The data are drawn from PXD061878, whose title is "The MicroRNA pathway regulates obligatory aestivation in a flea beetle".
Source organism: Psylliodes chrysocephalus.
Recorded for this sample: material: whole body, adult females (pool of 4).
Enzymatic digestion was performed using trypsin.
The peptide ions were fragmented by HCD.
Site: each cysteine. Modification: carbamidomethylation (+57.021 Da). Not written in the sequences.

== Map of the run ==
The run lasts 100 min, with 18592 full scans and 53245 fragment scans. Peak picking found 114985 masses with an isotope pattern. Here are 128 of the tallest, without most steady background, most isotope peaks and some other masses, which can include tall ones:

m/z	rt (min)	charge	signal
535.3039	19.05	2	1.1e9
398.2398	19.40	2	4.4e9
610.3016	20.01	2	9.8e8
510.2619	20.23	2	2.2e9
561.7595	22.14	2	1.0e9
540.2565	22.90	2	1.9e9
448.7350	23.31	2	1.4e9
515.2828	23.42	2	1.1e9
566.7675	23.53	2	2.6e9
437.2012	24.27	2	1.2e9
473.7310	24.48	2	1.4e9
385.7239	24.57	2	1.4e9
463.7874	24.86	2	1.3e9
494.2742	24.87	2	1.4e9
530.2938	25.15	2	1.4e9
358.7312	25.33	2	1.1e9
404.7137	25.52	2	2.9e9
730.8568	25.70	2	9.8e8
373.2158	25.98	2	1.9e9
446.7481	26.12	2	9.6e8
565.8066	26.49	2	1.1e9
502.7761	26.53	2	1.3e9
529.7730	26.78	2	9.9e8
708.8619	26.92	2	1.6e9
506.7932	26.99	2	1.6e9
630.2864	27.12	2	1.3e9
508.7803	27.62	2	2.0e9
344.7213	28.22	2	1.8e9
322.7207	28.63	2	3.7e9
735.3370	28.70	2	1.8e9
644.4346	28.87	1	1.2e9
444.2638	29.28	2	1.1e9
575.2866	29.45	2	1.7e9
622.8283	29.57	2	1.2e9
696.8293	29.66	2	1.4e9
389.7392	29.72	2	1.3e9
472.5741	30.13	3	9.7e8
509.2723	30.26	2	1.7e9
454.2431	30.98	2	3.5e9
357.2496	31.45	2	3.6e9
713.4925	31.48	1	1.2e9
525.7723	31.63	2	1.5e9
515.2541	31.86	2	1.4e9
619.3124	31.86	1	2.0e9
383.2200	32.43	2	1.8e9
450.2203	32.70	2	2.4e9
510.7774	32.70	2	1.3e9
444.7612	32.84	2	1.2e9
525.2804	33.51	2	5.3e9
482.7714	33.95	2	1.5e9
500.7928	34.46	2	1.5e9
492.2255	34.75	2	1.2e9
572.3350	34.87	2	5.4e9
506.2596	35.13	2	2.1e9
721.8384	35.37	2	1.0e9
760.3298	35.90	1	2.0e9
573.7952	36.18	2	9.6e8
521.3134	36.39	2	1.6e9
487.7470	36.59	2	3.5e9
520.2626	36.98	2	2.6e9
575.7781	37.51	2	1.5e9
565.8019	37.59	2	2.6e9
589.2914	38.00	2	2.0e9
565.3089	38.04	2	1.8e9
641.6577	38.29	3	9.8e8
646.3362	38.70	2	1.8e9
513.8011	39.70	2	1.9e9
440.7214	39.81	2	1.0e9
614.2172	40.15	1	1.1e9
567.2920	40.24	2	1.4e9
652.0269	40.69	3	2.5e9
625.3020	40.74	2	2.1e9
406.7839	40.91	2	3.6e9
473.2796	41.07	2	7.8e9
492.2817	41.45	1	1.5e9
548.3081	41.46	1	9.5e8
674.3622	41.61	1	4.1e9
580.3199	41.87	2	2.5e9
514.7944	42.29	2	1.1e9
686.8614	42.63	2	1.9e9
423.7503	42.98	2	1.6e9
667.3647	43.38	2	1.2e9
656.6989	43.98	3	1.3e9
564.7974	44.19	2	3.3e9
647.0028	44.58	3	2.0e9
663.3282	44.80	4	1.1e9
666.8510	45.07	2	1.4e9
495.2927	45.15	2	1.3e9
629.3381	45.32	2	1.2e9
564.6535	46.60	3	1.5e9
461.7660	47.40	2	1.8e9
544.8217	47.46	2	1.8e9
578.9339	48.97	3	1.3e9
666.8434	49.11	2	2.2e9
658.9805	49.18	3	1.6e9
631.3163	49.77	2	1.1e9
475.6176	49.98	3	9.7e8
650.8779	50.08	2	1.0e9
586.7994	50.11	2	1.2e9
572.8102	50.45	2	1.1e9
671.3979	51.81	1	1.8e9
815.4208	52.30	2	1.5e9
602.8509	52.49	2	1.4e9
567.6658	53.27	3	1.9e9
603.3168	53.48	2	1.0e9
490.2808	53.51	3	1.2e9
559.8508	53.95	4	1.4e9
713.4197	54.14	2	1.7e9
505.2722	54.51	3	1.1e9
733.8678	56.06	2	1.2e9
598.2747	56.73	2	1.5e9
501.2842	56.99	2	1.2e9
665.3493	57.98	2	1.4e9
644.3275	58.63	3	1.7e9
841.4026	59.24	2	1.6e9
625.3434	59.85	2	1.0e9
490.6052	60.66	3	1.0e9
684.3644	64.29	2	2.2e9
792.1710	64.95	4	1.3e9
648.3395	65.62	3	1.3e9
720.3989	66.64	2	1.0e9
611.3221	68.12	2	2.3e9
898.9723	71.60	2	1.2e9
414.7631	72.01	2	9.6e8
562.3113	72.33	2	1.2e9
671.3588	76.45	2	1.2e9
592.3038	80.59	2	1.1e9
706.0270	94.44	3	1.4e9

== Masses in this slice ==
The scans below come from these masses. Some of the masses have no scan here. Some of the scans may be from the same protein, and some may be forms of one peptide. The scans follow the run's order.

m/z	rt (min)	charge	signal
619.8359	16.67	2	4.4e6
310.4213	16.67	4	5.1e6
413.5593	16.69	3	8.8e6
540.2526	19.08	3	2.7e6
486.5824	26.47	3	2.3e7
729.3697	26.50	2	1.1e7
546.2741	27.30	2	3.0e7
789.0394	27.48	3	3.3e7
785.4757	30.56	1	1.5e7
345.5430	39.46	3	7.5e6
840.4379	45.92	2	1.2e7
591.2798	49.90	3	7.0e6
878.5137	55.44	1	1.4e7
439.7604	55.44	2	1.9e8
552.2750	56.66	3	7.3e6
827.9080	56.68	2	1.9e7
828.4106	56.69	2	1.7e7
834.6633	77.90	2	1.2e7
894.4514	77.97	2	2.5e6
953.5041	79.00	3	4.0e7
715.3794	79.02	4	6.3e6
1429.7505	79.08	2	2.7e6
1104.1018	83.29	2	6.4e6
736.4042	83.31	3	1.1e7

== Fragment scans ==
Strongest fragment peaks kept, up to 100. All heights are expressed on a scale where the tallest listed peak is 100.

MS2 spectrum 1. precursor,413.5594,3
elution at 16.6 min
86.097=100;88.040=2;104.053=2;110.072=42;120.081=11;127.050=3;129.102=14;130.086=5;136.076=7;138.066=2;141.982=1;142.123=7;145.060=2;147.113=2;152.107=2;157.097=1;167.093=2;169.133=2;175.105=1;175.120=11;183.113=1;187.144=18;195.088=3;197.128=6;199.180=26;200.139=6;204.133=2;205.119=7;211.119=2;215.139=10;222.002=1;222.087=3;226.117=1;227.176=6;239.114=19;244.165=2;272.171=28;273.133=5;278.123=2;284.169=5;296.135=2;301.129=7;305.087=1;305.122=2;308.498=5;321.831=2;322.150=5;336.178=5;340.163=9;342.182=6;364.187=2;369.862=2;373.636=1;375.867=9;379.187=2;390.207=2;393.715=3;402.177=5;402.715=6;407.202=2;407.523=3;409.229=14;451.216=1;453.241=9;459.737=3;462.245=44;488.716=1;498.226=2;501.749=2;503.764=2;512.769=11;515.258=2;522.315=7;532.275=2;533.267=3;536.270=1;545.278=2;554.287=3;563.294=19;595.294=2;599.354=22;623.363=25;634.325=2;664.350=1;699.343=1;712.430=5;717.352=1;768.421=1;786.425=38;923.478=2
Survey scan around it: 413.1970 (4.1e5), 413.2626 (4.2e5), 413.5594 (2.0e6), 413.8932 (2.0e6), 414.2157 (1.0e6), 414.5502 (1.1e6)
Ion assignments: 86.097 imm. L/I | 462.245 y7^2 | 110.072 imm. H | 786.425 y6 | 272.171 y2 | 623.363 y5 | 563.294 y9^2 | 239.114 int. TH | 187.144 a2 | 409.229 y3 | 175.120 y1 | 512.769 y8^2 | 215.139 b2 | 453.241 b4 | 375.867 y9^3 | 340.163 int. TTH | 205.119 y3^2 | 522.315 y4 | 301.129 int. HY | 136.076 imm. Y | 342.182 y8^3 | 197.128 b2-18 | 322.150 int. TTH-18 | 308.498 y7^3 | 402.177 int. THY | 273.133 int. HY-28 | 393.715 y6^2 | 554.287 y9-18^2 | 923.478 y7 | 515.258 int. HYTI | 503.764 y8-18^2 | 211.119 int. TH-28 | 699.343 b6-18 | 768.421 y6-18 | 717.352 b6
Candidate sequences:
1) ITTHYTIHPR - 99%

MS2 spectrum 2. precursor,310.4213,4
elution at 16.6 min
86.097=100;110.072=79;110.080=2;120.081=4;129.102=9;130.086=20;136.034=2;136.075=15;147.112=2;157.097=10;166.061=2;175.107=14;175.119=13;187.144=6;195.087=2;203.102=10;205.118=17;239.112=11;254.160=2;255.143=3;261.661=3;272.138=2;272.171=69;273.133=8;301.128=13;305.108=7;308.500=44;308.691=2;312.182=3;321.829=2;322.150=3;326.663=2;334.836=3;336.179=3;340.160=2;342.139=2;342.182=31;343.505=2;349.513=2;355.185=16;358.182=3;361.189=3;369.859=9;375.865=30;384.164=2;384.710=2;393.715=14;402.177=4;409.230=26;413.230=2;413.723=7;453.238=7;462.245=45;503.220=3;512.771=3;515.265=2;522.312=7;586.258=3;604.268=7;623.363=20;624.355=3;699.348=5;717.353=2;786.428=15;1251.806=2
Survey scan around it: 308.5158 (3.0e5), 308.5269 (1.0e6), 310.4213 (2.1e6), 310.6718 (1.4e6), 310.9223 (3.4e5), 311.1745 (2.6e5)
Same neutral mass as scan 1, in a different charge state and at about the same time. Recurring here: scan 1's y5, y6, y6^2, y7^2, y7^3, y8^2, y8^3 and y9^3.
Ion assignments: 86.097 imm. L/I | 110.072 imm. H | 272.171 y2 | 462.245 y7^2 | 308.500 y7^3 | 342.182 y8^3 | 375.865 y9^3 | 409.230 y3 | 623.363 y5 | 205.118 y3^2 | 136.075 imm. Y | 786.428 y6 | 393.715 y6^2 | 175.107 int. TT-28 | 175.119 y1 | 301.128 int. HY | 239.112 int. TH | 203.102 int. TT | 273.133 int. HY-28 | 522.312 y4 | 187.144 a2 | 699.348 b6-18 | 402.177 int. THY | 261.661 y4^2 | 255.143 y2-17 | 312.182 y5^2 | 512.771 y8^2 | 322.150 int. TTH-18 | 254.160 y2-18 | 340.160 int. TTH | 717.353 b6 | 384.164 int. THY-18 | 384.710 y6-18^2 | 515.265 int. HYTI
Candidate sequences:
1) ITTHYTIHPR - 99%

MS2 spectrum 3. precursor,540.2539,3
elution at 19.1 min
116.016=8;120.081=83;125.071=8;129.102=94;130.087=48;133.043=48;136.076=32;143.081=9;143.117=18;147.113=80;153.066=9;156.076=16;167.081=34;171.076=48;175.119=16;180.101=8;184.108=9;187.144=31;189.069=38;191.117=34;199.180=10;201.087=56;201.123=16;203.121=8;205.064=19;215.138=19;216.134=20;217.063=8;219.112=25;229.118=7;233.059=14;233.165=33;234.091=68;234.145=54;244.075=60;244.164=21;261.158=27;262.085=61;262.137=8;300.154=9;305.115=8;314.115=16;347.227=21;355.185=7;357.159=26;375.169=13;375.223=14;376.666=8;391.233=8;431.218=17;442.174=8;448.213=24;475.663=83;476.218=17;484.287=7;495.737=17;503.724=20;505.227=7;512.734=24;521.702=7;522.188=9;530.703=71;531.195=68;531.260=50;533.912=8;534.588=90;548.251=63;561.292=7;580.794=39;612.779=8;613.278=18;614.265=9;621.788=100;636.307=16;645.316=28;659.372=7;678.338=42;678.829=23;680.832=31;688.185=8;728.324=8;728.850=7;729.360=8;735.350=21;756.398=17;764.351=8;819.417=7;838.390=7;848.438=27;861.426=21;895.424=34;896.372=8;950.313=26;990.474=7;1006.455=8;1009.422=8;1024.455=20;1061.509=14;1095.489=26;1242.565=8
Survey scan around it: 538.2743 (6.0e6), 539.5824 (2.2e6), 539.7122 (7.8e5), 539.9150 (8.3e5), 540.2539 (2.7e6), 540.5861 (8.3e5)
Ion assignments: 621.788 y11^2 | 129.102 y1-18 | 120.081 imm. F | 147.113 y1 | 234.091 a2 | 548.251 y10^2 | 262.085 b2 | 244.075 b2-18 | 234.145 y2 | 130.087 y1-17 | 133.043 a1 | 678.338 y12^2 | 895.424 y8 | 357.159 b3-18 | 1095.489 y10 | 512.734 y9^2 | 448.213 y8^2 | 347.227 y3 | 216.134 y2-18 | 1024.455 y9 | 503.724 y9-18^2 | 613.278 y11-17^2 | 375.169 b3 | 1006.455 y9-18 | 612.779 y11-18^2 | 1242.565 y11 | 533.912 precursor-17^3 | 728.850 y13^2 | 838.390 y7 | 484.287 y4
Candidate sequences:
1) CTIFAEGCHGHLSK via the M+2 peak - 90%

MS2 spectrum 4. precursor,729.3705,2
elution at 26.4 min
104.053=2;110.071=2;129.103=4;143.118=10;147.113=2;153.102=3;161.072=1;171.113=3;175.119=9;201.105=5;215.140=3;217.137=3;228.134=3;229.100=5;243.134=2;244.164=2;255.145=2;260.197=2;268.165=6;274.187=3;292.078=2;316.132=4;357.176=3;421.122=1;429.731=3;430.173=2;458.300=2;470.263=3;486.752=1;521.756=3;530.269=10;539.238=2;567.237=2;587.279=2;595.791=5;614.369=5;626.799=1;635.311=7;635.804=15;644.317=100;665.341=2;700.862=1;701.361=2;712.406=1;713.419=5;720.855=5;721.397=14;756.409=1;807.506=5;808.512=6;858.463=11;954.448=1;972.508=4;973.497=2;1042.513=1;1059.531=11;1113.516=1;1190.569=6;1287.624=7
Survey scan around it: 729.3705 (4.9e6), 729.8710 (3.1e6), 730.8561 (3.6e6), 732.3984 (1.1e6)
Ion assignments: 644.317 y11^2 | 635.804 y11-17^2 | 721.397 y6 | 1059.531 y9 | 858.463 y7 | 530.269 y9^2 | 143.118 a2 | 175.119 y1 | 1287.624 y11 | 635.311 y11-18^2 | 268.165 b3 | 1190.569 y10 | 201.105 int. PM-28 | 595.791 y10^2 | 720.855 precursor-17^2 | 229.100 int. PM | 972.508 y8 | 316.132 int. PMS | 429.731 y7^2 | 153.102 b2-18 | 274.187 y2 | 521.756 y9-17^2 | 171.113 b2 | 587.279 y10-17^2 | 567.237 int. PMSNH | 430.173 int. PMSN | 104.053 imm. M | 110.071 imm. H | 486.752 y8^2 | 700.862 y12^2 | 1042.513 y9-17
Candidate sequences:
1) GLPMSNHGNYIVR - 99%

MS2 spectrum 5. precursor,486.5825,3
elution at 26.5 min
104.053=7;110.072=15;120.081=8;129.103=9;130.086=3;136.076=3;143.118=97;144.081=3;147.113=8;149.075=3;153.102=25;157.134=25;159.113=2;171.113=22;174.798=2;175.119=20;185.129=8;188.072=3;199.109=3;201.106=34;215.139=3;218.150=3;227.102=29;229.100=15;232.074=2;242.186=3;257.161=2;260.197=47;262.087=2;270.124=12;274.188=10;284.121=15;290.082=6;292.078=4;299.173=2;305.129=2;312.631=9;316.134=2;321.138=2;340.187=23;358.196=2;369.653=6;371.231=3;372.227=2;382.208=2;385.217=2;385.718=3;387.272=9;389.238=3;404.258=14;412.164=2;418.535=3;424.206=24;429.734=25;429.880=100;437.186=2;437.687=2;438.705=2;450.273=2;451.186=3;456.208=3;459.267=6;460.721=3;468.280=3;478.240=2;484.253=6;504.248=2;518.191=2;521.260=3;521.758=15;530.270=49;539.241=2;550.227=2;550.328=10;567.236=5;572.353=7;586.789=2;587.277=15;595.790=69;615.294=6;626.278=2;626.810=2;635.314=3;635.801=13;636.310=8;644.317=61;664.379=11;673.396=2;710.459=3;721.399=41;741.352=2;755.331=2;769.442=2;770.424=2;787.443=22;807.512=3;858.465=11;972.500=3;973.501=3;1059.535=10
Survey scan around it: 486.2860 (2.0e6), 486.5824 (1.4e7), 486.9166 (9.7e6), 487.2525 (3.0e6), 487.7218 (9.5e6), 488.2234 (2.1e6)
The same neutral mass as scan 4, in a different charge state and at about the same time. Shared peaks include scan 4's y6, y7, y7^2, y8, y9, y9^2, y10^2 and y11^2.
Ion assignments: 429.880 y11^3 | 143.118 a2 | 595.790 y10^2 | 644.317 y11^2 | 530.270 y9^2 | 721.399 y6 | 201.106 int. PM-28 | 429.734 y7^2 | 153.102 b2-18 | 171.113 b2 | 175.119 y1 | 229.100 int. PM | 587.277 y10-17^2 | 110.072 imm. H | 521.758 y9-17^2 | 635.801 y11-17^2 | 664.379 y5 | 858.465 y7 | 1059.535 y9 | 274.188 y2 | 387.272 y3 | 104.053 imm. M | 567.236 int. PMSNH | 521.260 y9-18^2 | 635.314 y11-18^2 | 973.501 y8+i | 136.076 imm. Y | 972.500 y8 | 257.161 y2-17 | 316.134 int. PMS | 478.240 y8-17^2 | 586.789 y10-18^2
Candidate sequences:
1) GLPMSNHGNYIVR - 99%

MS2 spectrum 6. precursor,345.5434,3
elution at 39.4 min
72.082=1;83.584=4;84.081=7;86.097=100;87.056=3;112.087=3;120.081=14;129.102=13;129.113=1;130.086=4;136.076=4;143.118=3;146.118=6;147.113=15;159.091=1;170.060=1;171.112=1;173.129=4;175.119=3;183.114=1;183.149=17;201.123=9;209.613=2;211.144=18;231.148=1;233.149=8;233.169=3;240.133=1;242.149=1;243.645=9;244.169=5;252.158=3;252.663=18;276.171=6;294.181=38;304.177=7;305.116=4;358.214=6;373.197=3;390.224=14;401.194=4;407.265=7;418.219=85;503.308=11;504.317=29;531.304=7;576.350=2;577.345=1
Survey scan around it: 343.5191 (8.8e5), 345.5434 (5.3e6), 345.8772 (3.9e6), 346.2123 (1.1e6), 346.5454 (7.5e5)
Ion assignments: 86.097 imm. L/I | 418.219 b3 | 294.181 y2 | 504.317 y4 | 252.663 y4^2 | 211.144 int. IP | 183.149 int. IP-28 | 147.113 y1 | 120.081 imm. F | 390.224 a3 | 129.102 y1-18 | 503.308 a4 | 407.265 y3 | 84.081 imm. K-17 | 304.177 b2 | 531.304 b4 | 276.171 y2-18 | 358.214 int. PIF | 401.194 b3-17 | 130.086 y1-17 | 112.087 imm. R-17 | 87.056 imm. N | 209.613 b3^2 | 129.113 a1
Candidate sequences:
1) RFNIPIFK - 99%

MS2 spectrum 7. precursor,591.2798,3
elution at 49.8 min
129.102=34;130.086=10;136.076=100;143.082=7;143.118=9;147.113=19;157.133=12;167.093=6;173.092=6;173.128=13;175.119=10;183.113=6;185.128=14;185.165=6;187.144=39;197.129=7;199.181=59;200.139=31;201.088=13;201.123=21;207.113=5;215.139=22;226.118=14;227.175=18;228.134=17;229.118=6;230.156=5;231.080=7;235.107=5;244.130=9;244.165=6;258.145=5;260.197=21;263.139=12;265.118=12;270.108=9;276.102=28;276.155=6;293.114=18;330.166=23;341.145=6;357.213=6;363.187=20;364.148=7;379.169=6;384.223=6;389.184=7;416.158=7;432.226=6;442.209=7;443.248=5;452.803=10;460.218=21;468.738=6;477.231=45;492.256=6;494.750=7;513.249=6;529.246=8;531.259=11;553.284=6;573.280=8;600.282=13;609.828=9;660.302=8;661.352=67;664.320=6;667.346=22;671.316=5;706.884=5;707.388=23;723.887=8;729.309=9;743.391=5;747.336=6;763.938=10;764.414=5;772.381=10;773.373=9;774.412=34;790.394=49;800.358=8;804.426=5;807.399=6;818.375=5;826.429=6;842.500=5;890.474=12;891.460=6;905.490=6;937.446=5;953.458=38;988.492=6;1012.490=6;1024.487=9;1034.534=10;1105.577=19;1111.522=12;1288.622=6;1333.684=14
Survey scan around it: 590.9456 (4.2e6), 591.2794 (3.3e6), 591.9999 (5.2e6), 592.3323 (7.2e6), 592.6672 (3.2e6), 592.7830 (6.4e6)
Ion assignments: 136.076 imm. Y | 661.352 y6 | 790.394 y7 | 477.231 y4 | 953.458 y8 | 129.102 y1-18 | 276.102 b3 | 460.218 b5 | 363.187 y3 | 147.113 y1 | 1111.522 y10 | 531.259 b6 | 772.381 y7-18 | 130.086 y1-17 | 773.373 y7-17 | 1024.487 y9 | 660.302 b7 | 800.358 b9-18 | 389.184 b4 | 442.209 b5-18 | 364.148 int. AYE | 513.249 b6-18 | 173.092 y3-18^2 | 276.155 y2 | 432.226 a5 | 747.336 b8 | 258.145 y2-18 | 818.375 b9
Candidate sequences:
1) SGMLAAESAYEALNSEK via the M+1 peak - 99%

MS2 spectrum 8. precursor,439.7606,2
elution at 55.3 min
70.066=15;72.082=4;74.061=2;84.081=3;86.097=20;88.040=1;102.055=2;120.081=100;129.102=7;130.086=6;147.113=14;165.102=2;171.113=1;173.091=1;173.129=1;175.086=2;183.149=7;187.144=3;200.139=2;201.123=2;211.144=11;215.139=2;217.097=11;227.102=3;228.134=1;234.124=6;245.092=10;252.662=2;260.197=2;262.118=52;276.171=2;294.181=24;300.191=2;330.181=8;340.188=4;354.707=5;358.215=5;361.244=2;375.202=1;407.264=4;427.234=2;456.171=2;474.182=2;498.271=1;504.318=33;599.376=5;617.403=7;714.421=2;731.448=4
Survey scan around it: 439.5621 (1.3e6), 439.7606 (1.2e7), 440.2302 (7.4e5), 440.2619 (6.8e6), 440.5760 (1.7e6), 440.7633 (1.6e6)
Relative to scan 6, the neutral mass is about 156.10 Da lighter. Recurring here: scan 6's y1, y2, y3, y4 and y4^2. Shifted by that mass: that scan's b3 to 262.118 (b2 here), b4 to 375.202 (b3 here).
Ion assignments: 120.081 imm. F | 262.118 b2 | 504.318 y4 | 294.181 y2 | 86.097 imm. L/I | 70.066 imm. P | 147.113 y1 | 211.144 int. IP | 245.092 b2-17 | 617.403 y5 | 183.149 int. IP-28 | 129.102 y1-18 | 130.086 y1-17 | 234.124 a2 | 358.215 int. PIF | 407.264 y3 | 731.448 y6 | 84.081 imm. K-17 | 714.421 y6-17 | 200.139 int. NI-28 | 276.171 y2-18 | 252.662 y4^2 | 375.202 b3 | 228.134 int. NI
Candidate sequences:
1) FNIPIFK - 99%

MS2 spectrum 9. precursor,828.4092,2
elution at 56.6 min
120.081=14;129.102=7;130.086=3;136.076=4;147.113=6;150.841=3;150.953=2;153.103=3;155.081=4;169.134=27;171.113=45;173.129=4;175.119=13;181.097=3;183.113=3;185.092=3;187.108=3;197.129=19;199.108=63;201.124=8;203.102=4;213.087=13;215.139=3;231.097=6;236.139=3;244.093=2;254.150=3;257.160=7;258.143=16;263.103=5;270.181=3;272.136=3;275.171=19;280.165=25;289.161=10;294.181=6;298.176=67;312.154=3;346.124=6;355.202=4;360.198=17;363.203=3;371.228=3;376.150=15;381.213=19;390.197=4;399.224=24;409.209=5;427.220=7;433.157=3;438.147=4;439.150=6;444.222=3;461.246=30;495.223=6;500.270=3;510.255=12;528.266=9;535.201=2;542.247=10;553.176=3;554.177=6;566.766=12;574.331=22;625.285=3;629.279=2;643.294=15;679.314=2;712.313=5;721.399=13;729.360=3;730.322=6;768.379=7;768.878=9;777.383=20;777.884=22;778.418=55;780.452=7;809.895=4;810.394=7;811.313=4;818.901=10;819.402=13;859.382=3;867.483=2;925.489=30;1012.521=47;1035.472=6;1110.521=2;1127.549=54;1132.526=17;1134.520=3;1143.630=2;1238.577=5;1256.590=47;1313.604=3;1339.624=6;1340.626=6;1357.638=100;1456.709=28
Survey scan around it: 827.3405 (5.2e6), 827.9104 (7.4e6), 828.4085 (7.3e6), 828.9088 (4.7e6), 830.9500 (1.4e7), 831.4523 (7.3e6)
Ion assignments: 1357.638 y12 | 298.176 b3 | 199.108 b2 | 778.418 y7 | 1127.549 y10 | 1012.521 y9 | 1256.590 y11 | 171.113 a2 | 925.489 y8 | 461.246 y4 | 1456.709 y13 | 169.134 int. PV-28 | 280.165 b3-18 | 399.224 b4 | 574.331 y5 | 777.884 y14^2+i | 777.383 y14^2 | 381.213 b4-18 | 197.129 int. PV | 360.198 y3 | 643.294 b6 | 120.081 imm. F | 721.399 y6 | 175.119 y1 | 819.402 precursor-18^2+i | 213.087 int. TE-18 | 510.255 b5-18 | 542.247 int. PVTED | 289.161 y2 | 818.901 precursor-18^2 | 528.266 b5 | 768.878 y14-18^2+i | 201.124 int. VT | 427.220 int. PVTE | 768.379 y14-18^2 | 1340.626 y12-18+i | 231.097 int. TE | 346.124 int. TED | 730.322 b7 | 1339.624 y12-18 | 712.313 b7-18 | 1238.577 y11-18 | 173.129 int. VT-28 | 203.102 int. TE-28 | 272.136 y2-17 | 433.157 int. TEDS | 500.270 a5 | 625.285 b6-18 | 181.097 b2-18 | 183.113 int. VT-18 | 371.228 a4 | 270.181 a3 | 444.222 y4-17 | 215.139 int. LT | 859.382 b8-18 | 629.279 int. PVTEDS | 1110.521 y10-17
Candidate sequences:
1) TPVTEDSFGFLTANR via the M+1 peak - 99%

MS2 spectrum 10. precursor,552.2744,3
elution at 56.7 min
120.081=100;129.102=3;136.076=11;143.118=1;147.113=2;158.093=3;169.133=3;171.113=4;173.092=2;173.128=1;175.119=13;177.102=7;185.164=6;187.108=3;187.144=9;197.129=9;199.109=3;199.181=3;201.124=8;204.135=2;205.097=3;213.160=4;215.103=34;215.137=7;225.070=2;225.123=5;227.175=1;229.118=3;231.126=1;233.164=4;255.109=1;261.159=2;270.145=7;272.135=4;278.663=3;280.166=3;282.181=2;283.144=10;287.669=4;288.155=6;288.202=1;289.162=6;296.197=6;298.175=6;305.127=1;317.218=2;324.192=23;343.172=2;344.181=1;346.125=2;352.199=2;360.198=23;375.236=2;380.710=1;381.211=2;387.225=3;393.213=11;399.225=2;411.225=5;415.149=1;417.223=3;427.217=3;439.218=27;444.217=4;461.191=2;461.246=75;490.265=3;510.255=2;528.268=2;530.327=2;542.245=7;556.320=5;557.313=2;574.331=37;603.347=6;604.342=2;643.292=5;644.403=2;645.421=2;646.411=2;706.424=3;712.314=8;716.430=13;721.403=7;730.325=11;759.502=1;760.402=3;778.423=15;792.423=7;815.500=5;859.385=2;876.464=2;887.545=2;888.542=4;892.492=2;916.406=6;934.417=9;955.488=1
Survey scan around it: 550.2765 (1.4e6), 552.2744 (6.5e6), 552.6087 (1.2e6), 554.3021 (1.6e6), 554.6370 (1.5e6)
Ion assignments: 120.081 imm. F | 461.246 y4 | 574.331 y5 | 360.198 y3 | 778.423 y7 | 175.119 y1 | 730.325 b7 | 187.144 int. LT-28 | 197.129 int. PV | 934.417 b9 | 712.314 b7-18 | 201.124 int. VT | 177.102 int. FG-28 | 215.137 int. LT | 721.403 y6 | 542.245 int. PVTED | 298.175 b3 | 289.162 y2 | 916.406 b9-18 | 556.320 y5-18 | 643.292 b6 | 171.113 a2 | 272.135 y2-17 | 444.217 y4-17 | 287.669 y5^2 | 233.164 int. FL-28 | 760.402 y7-18 | 205.097 int. FG | 199.109 b2 | 280.166 b3-18 | 169.133 int. PV-28 | 278.663 y5-18^2 | 158.093 y1-17 | 427.217 int. PVTE | 528.268 b5 | 399.225 b4 | 343.172 y3-17 | 173.092 int. TA | 510.255 b5-18 | 352.199 y6-18^2 | 557.313 y5-17 | 346.125 int. TED | 381.211 b4-18 | 859.385 b8-18 | 261.159 int. FL | 173.128 int. VT-28 | 231.126 y4^2 | 380.710 y7-18^2
Candidate sequences:
1) TPVTEDSFGFLTANR - 99%

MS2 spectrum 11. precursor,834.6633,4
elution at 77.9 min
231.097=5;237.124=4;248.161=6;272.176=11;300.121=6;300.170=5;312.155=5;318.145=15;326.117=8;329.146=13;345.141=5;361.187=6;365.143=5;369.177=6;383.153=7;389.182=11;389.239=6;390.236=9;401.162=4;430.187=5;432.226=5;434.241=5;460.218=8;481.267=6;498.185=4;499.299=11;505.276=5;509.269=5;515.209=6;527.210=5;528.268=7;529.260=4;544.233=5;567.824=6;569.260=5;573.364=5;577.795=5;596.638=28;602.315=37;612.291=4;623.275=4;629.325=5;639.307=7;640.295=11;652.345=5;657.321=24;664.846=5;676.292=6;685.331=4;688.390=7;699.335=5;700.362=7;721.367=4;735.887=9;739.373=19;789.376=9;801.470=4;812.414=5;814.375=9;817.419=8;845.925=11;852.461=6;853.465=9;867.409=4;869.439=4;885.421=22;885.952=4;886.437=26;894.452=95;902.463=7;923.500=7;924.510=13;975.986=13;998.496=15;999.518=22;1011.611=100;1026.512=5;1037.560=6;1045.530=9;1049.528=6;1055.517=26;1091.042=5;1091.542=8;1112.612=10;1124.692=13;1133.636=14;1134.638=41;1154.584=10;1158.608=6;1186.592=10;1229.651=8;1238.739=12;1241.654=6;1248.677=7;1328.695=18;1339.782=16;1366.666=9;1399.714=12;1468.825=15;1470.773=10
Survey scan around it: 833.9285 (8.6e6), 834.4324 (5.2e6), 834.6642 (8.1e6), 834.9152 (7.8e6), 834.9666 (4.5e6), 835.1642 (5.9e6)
Ion assignments: 894.452 y17^2 | 602.315 y6 | 596.638 y17^3 | 1055.517 b10 | 886.437 y8 | 999.518 y9 | 885.421 b8 | 739.373 y7 | 1328.695 y12 | 998.496 b9 | 318.145 int. YPG | 329.146 int. EQA | 975.986 y18^2 | 1399.714 y13 | 272.176 a2 | 845.925 y16^2 | 389.182 int. PGYA | 1154.584 b11 | 1112.612 y10 | 1470.773 y14 | 390.236 y4 | 1366.666 b13-18 | 814.375 b7 | 735.887 y14^2 | 460.218 int. PGYAA | 817.419 y15^2 | 700.362 y13^2 | 361.187 y7-18^2 | 1241.654 y11 | 231.097 int. ET | 1026.512 y19^2 | 300.170 b2 | 664.846 y12^2 | 867.409 b8-18 | 685.331 b6 | 721.367 y7-18
Candidate sequences:
1) WLGEQAEALGVETYPGYAASEILFHPDGSVK via the M+1 peak - 99%

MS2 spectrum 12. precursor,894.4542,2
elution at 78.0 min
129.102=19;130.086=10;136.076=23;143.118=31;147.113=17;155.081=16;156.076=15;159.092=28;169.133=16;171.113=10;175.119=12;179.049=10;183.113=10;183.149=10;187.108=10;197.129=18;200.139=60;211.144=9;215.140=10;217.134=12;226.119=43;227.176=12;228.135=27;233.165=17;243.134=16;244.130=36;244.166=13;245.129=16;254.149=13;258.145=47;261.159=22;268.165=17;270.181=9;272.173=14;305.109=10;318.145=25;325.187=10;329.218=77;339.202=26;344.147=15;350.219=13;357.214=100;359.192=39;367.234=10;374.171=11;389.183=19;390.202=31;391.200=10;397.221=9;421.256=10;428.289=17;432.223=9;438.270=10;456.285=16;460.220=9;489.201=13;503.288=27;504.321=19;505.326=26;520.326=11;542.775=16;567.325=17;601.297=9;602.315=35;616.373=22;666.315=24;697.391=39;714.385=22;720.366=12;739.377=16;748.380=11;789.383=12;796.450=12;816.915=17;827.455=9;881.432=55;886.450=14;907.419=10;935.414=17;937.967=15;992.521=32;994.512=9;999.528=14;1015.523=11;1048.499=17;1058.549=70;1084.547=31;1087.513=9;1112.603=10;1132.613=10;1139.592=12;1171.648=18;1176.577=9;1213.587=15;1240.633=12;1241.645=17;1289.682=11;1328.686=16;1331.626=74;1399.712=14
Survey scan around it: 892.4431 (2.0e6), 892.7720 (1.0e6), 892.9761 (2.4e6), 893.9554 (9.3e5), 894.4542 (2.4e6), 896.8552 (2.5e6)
Ion assignments: 602.315 y6 | 318.145 b3 | 136.076 imm. Y | 129.102 y1-18 | 389.183 b4 | 1241.645 y11 | 147.113 y1 | 1328.686 y12 | 739.377 y7 | 155.081 b2 | 1399.712 y13 | 886.450 y8 | 999.528 y9 | 789.383 b8 | 1112.603 y10 | 130.086 y1-17 | 460.220 b5 | 432.223 a5
Candidate sequences:
1) PGYAASEILFHPDGSVK - 90%

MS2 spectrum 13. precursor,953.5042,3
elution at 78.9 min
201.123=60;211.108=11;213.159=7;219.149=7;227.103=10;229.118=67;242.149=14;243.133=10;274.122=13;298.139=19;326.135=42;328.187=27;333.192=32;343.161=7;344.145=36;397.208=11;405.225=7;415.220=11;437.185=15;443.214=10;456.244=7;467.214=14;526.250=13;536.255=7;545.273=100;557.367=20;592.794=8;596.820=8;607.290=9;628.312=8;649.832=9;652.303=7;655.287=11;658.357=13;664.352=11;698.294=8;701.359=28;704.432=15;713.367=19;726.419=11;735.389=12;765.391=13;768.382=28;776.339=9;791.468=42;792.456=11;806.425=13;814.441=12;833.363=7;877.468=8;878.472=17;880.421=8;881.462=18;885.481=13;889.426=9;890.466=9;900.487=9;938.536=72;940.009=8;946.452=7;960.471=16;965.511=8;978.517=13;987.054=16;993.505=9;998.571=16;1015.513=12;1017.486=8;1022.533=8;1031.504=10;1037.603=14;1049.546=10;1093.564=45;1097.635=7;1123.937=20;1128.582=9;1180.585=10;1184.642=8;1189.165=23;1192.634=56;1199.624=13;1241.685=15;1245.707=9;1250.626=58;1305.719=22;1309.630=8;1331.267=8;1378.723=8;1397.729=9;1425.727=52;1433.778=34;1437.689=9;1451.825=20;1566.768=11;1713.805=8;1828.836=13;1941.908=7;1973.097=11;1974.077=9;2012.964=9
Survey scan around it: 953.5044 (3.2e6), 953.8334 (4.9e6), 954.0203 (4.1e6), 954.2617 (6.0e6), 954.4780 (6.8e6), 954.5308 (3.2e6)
Ion assignments: 545.273 y4 | 1192.634 b13 | 1425.727 y12 | 1093.564 b12 | 1433.778 b15 | 333.192 y2 | 1305.719 b14 | 298.139 int. PEA | 713.367 y12^2 | 878.472 b9 | 765.391 b8 | 526.250 int. PEALD | 658.357 y5 | 1199.624 y10 | 1015.513 y8 | 900.487 y7 | 965.511 b10 | 596.820 b13^2 | 1022.533 b11 | 652.303 b7
Candidate sequences:
1) ASEIGGHILSGAVIQPEALDELIPDWK - 99%

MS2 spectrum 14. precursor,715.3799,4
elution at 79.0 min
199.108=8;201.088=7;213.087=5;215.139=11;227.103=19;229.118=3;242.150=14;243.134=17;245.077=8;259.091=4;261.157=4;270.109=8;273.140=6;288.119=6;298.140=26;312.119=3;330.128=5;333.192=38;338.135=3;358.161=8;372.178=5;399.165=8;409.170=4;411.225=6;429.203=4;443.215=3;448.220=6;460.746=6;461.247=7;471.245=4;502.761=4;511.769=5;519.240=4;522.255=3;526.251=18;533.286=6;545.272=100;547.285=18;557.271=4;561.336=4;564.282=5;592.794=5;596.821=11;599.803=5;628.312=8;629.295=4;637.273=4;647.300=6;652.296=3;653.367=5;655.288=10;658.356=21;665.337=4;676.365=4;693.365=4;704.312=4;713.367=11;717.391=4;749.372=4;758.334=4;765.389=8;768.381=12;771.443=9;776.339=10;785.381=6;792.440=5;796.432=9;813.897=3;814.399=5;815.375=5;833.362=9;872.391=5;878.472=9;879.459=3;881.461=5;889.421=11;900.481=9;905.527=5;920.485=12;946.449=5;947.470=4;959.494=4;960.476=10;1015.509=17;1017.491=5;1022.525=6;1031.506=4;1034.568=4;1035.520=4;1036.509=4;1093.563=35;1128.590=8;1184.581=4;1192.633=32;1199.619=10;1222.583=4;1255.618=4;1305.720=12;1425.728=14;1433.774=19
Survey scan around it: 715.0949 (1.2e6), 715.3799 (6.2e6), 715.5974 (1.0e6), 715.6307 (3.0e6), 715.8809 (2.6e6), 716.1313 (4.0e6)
Same neutral mass as scan 13, in a different charge state and at about the same time. Recurring here: that scan's y2, y4, y5, y7, y8, y10, y12 and y12^2.
Ion assignments: 545.272 y4 | 333.192 y2 | 1093.563 b12 | 1192.633 b13 | 298.140 int. PEA | 658.356 y5 | 1433.774 b15 | 227.103 int. PE | 547.285 b12^2 | 526.251 int. PEALD | 1015.509 y8 | 243.134 int. EI | 1425.728 y12 | 242.150 int. IQ | 1305.720 b14 | 713.367 y12^2 | 596.821 b13^2 | 215.139 int. EI-28 | 1199.619 y10 | 771.443 y6 | 878.472 b9 | 900.481 y7 | 270.109 b3-18 | 1128.590 y9 | 765.389 b8 | 358.161 int. LDE | 199.108 int. PE-28 | 399.165 int. PDW | 245.077 int. DE | 201.088 int. EA | 448.220 y3 | 288.119 b3 | 1022.525 b11 | 273.140 y4^2 | 411.225 int. PEAL | 653.367 b14^2 | 213.087 int. PD | 511.769 b11^2 | 471.245 int. LDEL | 717.391 b15^2 | 1035.520 b21-18^2 | 502.761 b11-18^2 | 229.118 int. LD
Candidate sequences:
1) ASEIGGHILSGAVIQPEALDELIPDWK - 99%

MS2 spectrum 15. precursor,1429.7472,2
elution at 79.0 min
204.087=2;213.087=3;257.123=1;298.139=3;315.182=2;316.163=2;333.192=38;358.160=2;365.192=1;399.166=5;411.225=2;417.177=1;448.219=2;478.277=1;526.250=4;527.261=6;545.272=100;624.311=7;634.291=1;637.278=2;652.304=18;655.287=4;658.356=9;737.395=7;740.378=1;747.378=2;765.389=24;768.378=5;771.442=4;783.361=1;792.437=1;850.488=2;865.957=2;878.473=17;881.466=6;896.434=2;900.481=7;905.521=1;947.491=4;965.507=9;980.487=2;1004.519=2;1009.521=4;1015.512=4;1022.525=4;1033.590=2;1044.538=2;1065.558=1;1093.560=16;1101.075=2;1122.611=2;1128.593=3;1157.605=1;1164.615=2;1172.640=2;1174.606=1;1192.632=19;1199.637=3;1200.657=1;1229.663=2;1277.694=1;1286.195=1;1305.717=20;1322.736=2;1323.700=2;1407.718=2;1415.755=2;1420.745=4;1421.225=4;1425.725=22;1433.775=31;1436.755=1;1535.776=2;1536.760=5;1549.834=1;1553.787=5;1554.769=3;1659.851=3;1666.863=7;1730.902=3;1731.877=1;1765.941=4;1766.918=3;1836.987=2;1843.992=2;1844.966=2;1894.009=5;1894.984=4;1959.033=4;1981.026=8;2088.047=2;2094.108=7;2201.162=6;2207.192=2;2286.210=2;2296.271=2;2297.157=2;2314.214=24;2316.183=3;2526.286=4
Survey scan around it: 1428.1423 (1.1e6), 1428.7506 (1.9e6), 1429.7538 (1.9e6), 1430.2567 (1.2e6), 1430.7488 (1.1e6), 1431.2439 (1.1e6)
The same neutral mass as scan 14, in a different charge state and at about the same time. The peaks in common include scan 14's y4, y5, y6, y7, y8, y9, y10 and y12.
Ion assignments: 545.272 y4 | 333.192 y2 | 1433.775 b15 | 2314.214 b23 | 765.389 b8 | 1425.725 y12 | 1305.717 b14 | 1192.632 b13 | 652.304 b7 | 878.473 b9 | 1093.560 b12 | 658.356 y5 | 965.507 b10 | 1981.026 y18 | 2094.108 y19 | 737.395 a8 | 1666.863 y14 | 624.311 a7 | 900.481 y7 | 527.261 y4-18 | 2201.162 b22 | 1894.009 y17 | 1553.787 y13 | 1536.760 y13-17 | 399.166 int. PDW | 947.491 y17^2 | 1421.225 precursor-17^2 | 1015.512 y8 | 771.442 y6 | 2526.286 b25 | 1420.745 precursor-18^2 | 526.250 int. PEALD | 1959.033 b20 | 1765.941 y15 | 1022.525 b11 | 1199.637 y10 | 1659.851 b17 | 298.139 int. PEA | 1730.902 b18 | 213.087 int. PD | 1128.593 y9 | 448.219 y3 | 2207.192 y20 | 1843.992 b19 | 2088.047 b21 | 1101.075 b22^2 | 316.163 y2-17 | 747.378 b8-18 | 1044.538 b21^2 | 1535.776 y13-18 | 1004.519 b11-18 | 315.182 y2-18 | 1836.987 y16 | 1407.718 y12-18 | 411.225 int. PEAL | 358.160 int. LDE | 1229.663 y23^2 | 1172.640 y21^2 | 1415.755 b15-18 | 865.957 b18^2 | 634.291 b7-18 | 1157.605 b23^2 | 365.192 int. IGGH | 1277.694 y24-17^2 | 1286.195 y24^2
Candidate sequences:
1) ASEIGGHILSGAVIQPEALDELIPDWK - 99%

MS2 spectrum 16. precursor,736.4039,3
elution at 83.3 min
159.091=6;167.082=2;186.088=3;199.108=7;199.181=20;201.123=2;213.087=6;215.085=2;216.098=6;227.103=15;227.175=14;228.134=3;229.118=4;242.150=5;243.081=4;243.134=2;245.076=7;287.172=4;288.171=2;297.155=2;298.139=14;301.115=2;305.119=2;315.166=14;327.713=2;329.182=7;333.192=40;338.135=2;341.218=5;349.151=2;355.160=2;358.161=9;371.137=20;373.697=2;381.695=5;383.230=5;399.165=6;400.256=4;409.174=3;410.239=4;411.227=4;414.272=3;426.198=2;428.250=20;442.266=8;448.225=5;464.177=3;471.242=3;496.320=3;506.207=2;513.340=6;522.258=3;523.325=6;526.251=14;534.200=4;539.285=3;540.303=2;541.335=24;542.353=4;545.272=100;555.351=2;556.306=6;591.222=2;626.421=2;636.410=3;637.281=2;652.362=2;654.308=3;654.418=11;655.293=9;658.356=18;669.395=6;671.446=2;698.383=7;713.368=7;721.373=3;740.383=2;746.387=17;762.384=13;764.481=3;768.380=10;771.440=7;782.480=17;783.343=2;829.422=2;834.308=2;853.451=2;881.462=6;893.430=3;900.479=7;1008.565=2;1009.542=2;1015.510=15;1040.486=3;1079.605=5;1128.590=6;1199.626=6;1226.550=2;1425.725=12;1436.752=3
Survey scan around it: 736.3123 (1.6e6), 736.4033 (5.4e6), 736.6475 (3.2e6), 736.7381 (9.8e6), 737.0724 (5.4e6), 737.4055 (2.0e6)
Against scan 15, the neutral mass is about 651.29 Da lighter. Recurring here: scan 15's y4, y5, y6, y7, y8, y9, y10 and y12. Shifted by that mass: scan 15's b12 to 442.266 (b5 here), b13 to 541.335 (b6 here), b14 to 654.418 (b7 here), b15 to 782.480 (b8 here), b17 to 1008.565 (b10 here).
Ion assignments: 545.272 y4 | 333.192 y2 | 541.335 b6 | 199.181 a2 | 658.356 y5 | 782.480 b8 | 227.103 int. PE | 1015.510 y8 | 315.166 int. SGAV | 298.139 int. PEA | 227.175 b2 | 526.251 int. PEALD | 1425.725 y12 | 654.418 b7 | 655.293 int. PEALDE | 358.161 int. LDE | 442.266 b5 | 245.076 int. DE | 329.182 int. LSGA | 900.479 y7 | 771.440 y6 | 199.108 int. PE-28 | 713.368 y12^2 | 399.165 int. PDW | 1128.590 y9 | 1199.626 y10 | 216.098 y3-17^2 | 523.325 b6-18 | 513.340 a6 | 159.091 imm. W | 213.087 int. PD | 242.150 int. IQ | 341.218 int. VIQ | 1079.605 b11 | 229.118 int. LD | 471.242 int. LDEL | 1436.752 b14 | 228.134 int. GAV | 636.410 b7-18 | 414.272 a5 | 1008.565 b10 | 243.134 int. EL | 426.198 int. QPEA | 626.421 a7 | 201.123 int. LS | 355.160 int. QPE
Candidate sequences:
1) ILSGAVIQPEALDELIPDWK - 99%

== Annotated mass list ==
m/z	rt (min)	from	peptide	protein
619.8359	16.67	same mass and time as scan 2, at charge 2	ITTHYTIHPR	Electron transfer flavoprotein-ubiquinone oxidoreductase (A0A9P0CIP4)
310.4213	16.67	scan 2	ITTHYTIHPR	Electron transfer flavoprotein-ubiquinone oxidoreductase (A0A9P0CIP4)
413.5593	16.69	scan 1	ITTHYTIHPR	Electron transfer flavoprotein-ubiquinone oxidoreductase (A0A9P0CIP4)
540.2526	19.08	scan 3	CTIFAEGCHGHLSK via the M+2 peak	Electron transfer flavoprotein-ubiquinone oxidoreductase (A0A9P0CIP4)
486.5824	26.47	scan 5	GLPMSNHGNYIVR	Electron transfer flavoprotein-ubiquinone oxidoreductase (A0A9P0CIP4)
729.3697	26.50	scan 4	GLPMSNHGNYIVR	Electron transfer flavoprotein-ubiquinone oxidoreductase (A0A9P0CIP4)
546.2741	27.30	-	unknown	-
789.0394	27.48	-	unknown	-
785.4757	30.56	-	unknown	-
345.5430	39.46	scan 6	RFNIPIFK	Electron transfer flavoprotein-ubiquinone oxidoreductase (A0A9P0CIP4)
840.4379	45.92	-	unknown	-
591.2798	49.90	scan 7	SGMLAAESAYEALNSEK via the M+1 peak	Electron transfer flavoprotein-ubiquinone oxidoreductase (A0A9P0CIP4)
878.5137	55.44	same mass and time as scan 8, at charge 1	FNIPIFK	Electron transfer flavoprotein-ubiquinone oxidoreductase (A0A9P0CIP4)
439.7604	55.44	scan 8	FNIPIFK	Electron transfer flavoprotein-ubiquinone oxidoreductase (A0A9P0CIP4)
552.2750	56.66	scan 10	TPVTEDSFGFLTANR	Electron transfer flavoprotein-ubiquinone oxidoreductase (A0A9P0CIP4)
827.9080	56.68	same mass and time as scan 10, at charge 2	TPVTEDSFGFLTANR	Electron transfer flavoprotein-ubiquinone oxidoreductase (A0A9P0CIP4)
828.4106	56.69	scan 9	TPVTEDSFGFLTANR via the M+1 peak	Electron transfer flavoprotein-ubiquinone oxidoreductase (A0A9P0CIP4)
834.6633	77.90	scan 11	WLGEQAEALGVETYPGYAASEILFHPDGSVK via the M+1 peak	Electron transfer flavoprotein-ubiquinone oxidoreductase (A0A9P0CIP4)
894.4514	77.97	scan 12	PGYAASEILFHPDGSVK	Electron transfer flavoprotein-ubiquinone oxidoreductase (A0A9P0CIP4)
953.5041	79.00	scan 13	ASEIGGHILSGAVIQPEALDELIPDWK	Electron transfer flavoprotein-ubiquinone oxidoreductase (A0A9P0CIP4)
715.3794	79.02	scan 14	ASEIGGHILSGAVIQPEALDELIPDWK	Electron transfer flavoprotein-ubiquinone oxidoreductase (A0A9P0CIP4)
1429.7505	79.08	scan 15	ASEIGGHILSGAVIQPEALDELIPDWK	Electron transfer flavoprotein-ubiquinone oxidoreductase (A0A9P0CIP4)
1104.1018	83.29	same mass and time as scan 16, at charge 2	ILSGAVIQPEALDELIPDWK	Electron transfer flavoprotein-ubiquinone oxidoreductase (A0A9P0CIP4)
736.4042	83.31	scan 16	ILSGAVIQPEALDELIPDWK	Electron transfer flavoprotein-ubiquinone oxidoreductase (A0A9P0CIP4)

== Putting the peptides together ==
- Scans 1, 2, 3, 4, 5, 6, 7, 8, 9, 10, 11, 12, 13, 14, 15 and 16: 11 peptides of Electron transfer flavoprotein-ubiquinone oxidoreductase (PSYICH_LOCUS3853, A0A9P0CIP4). These scans cover residues 25-34, 89-115, 123-158, 165-195, 224-237 and 389-405 of its 597 residues.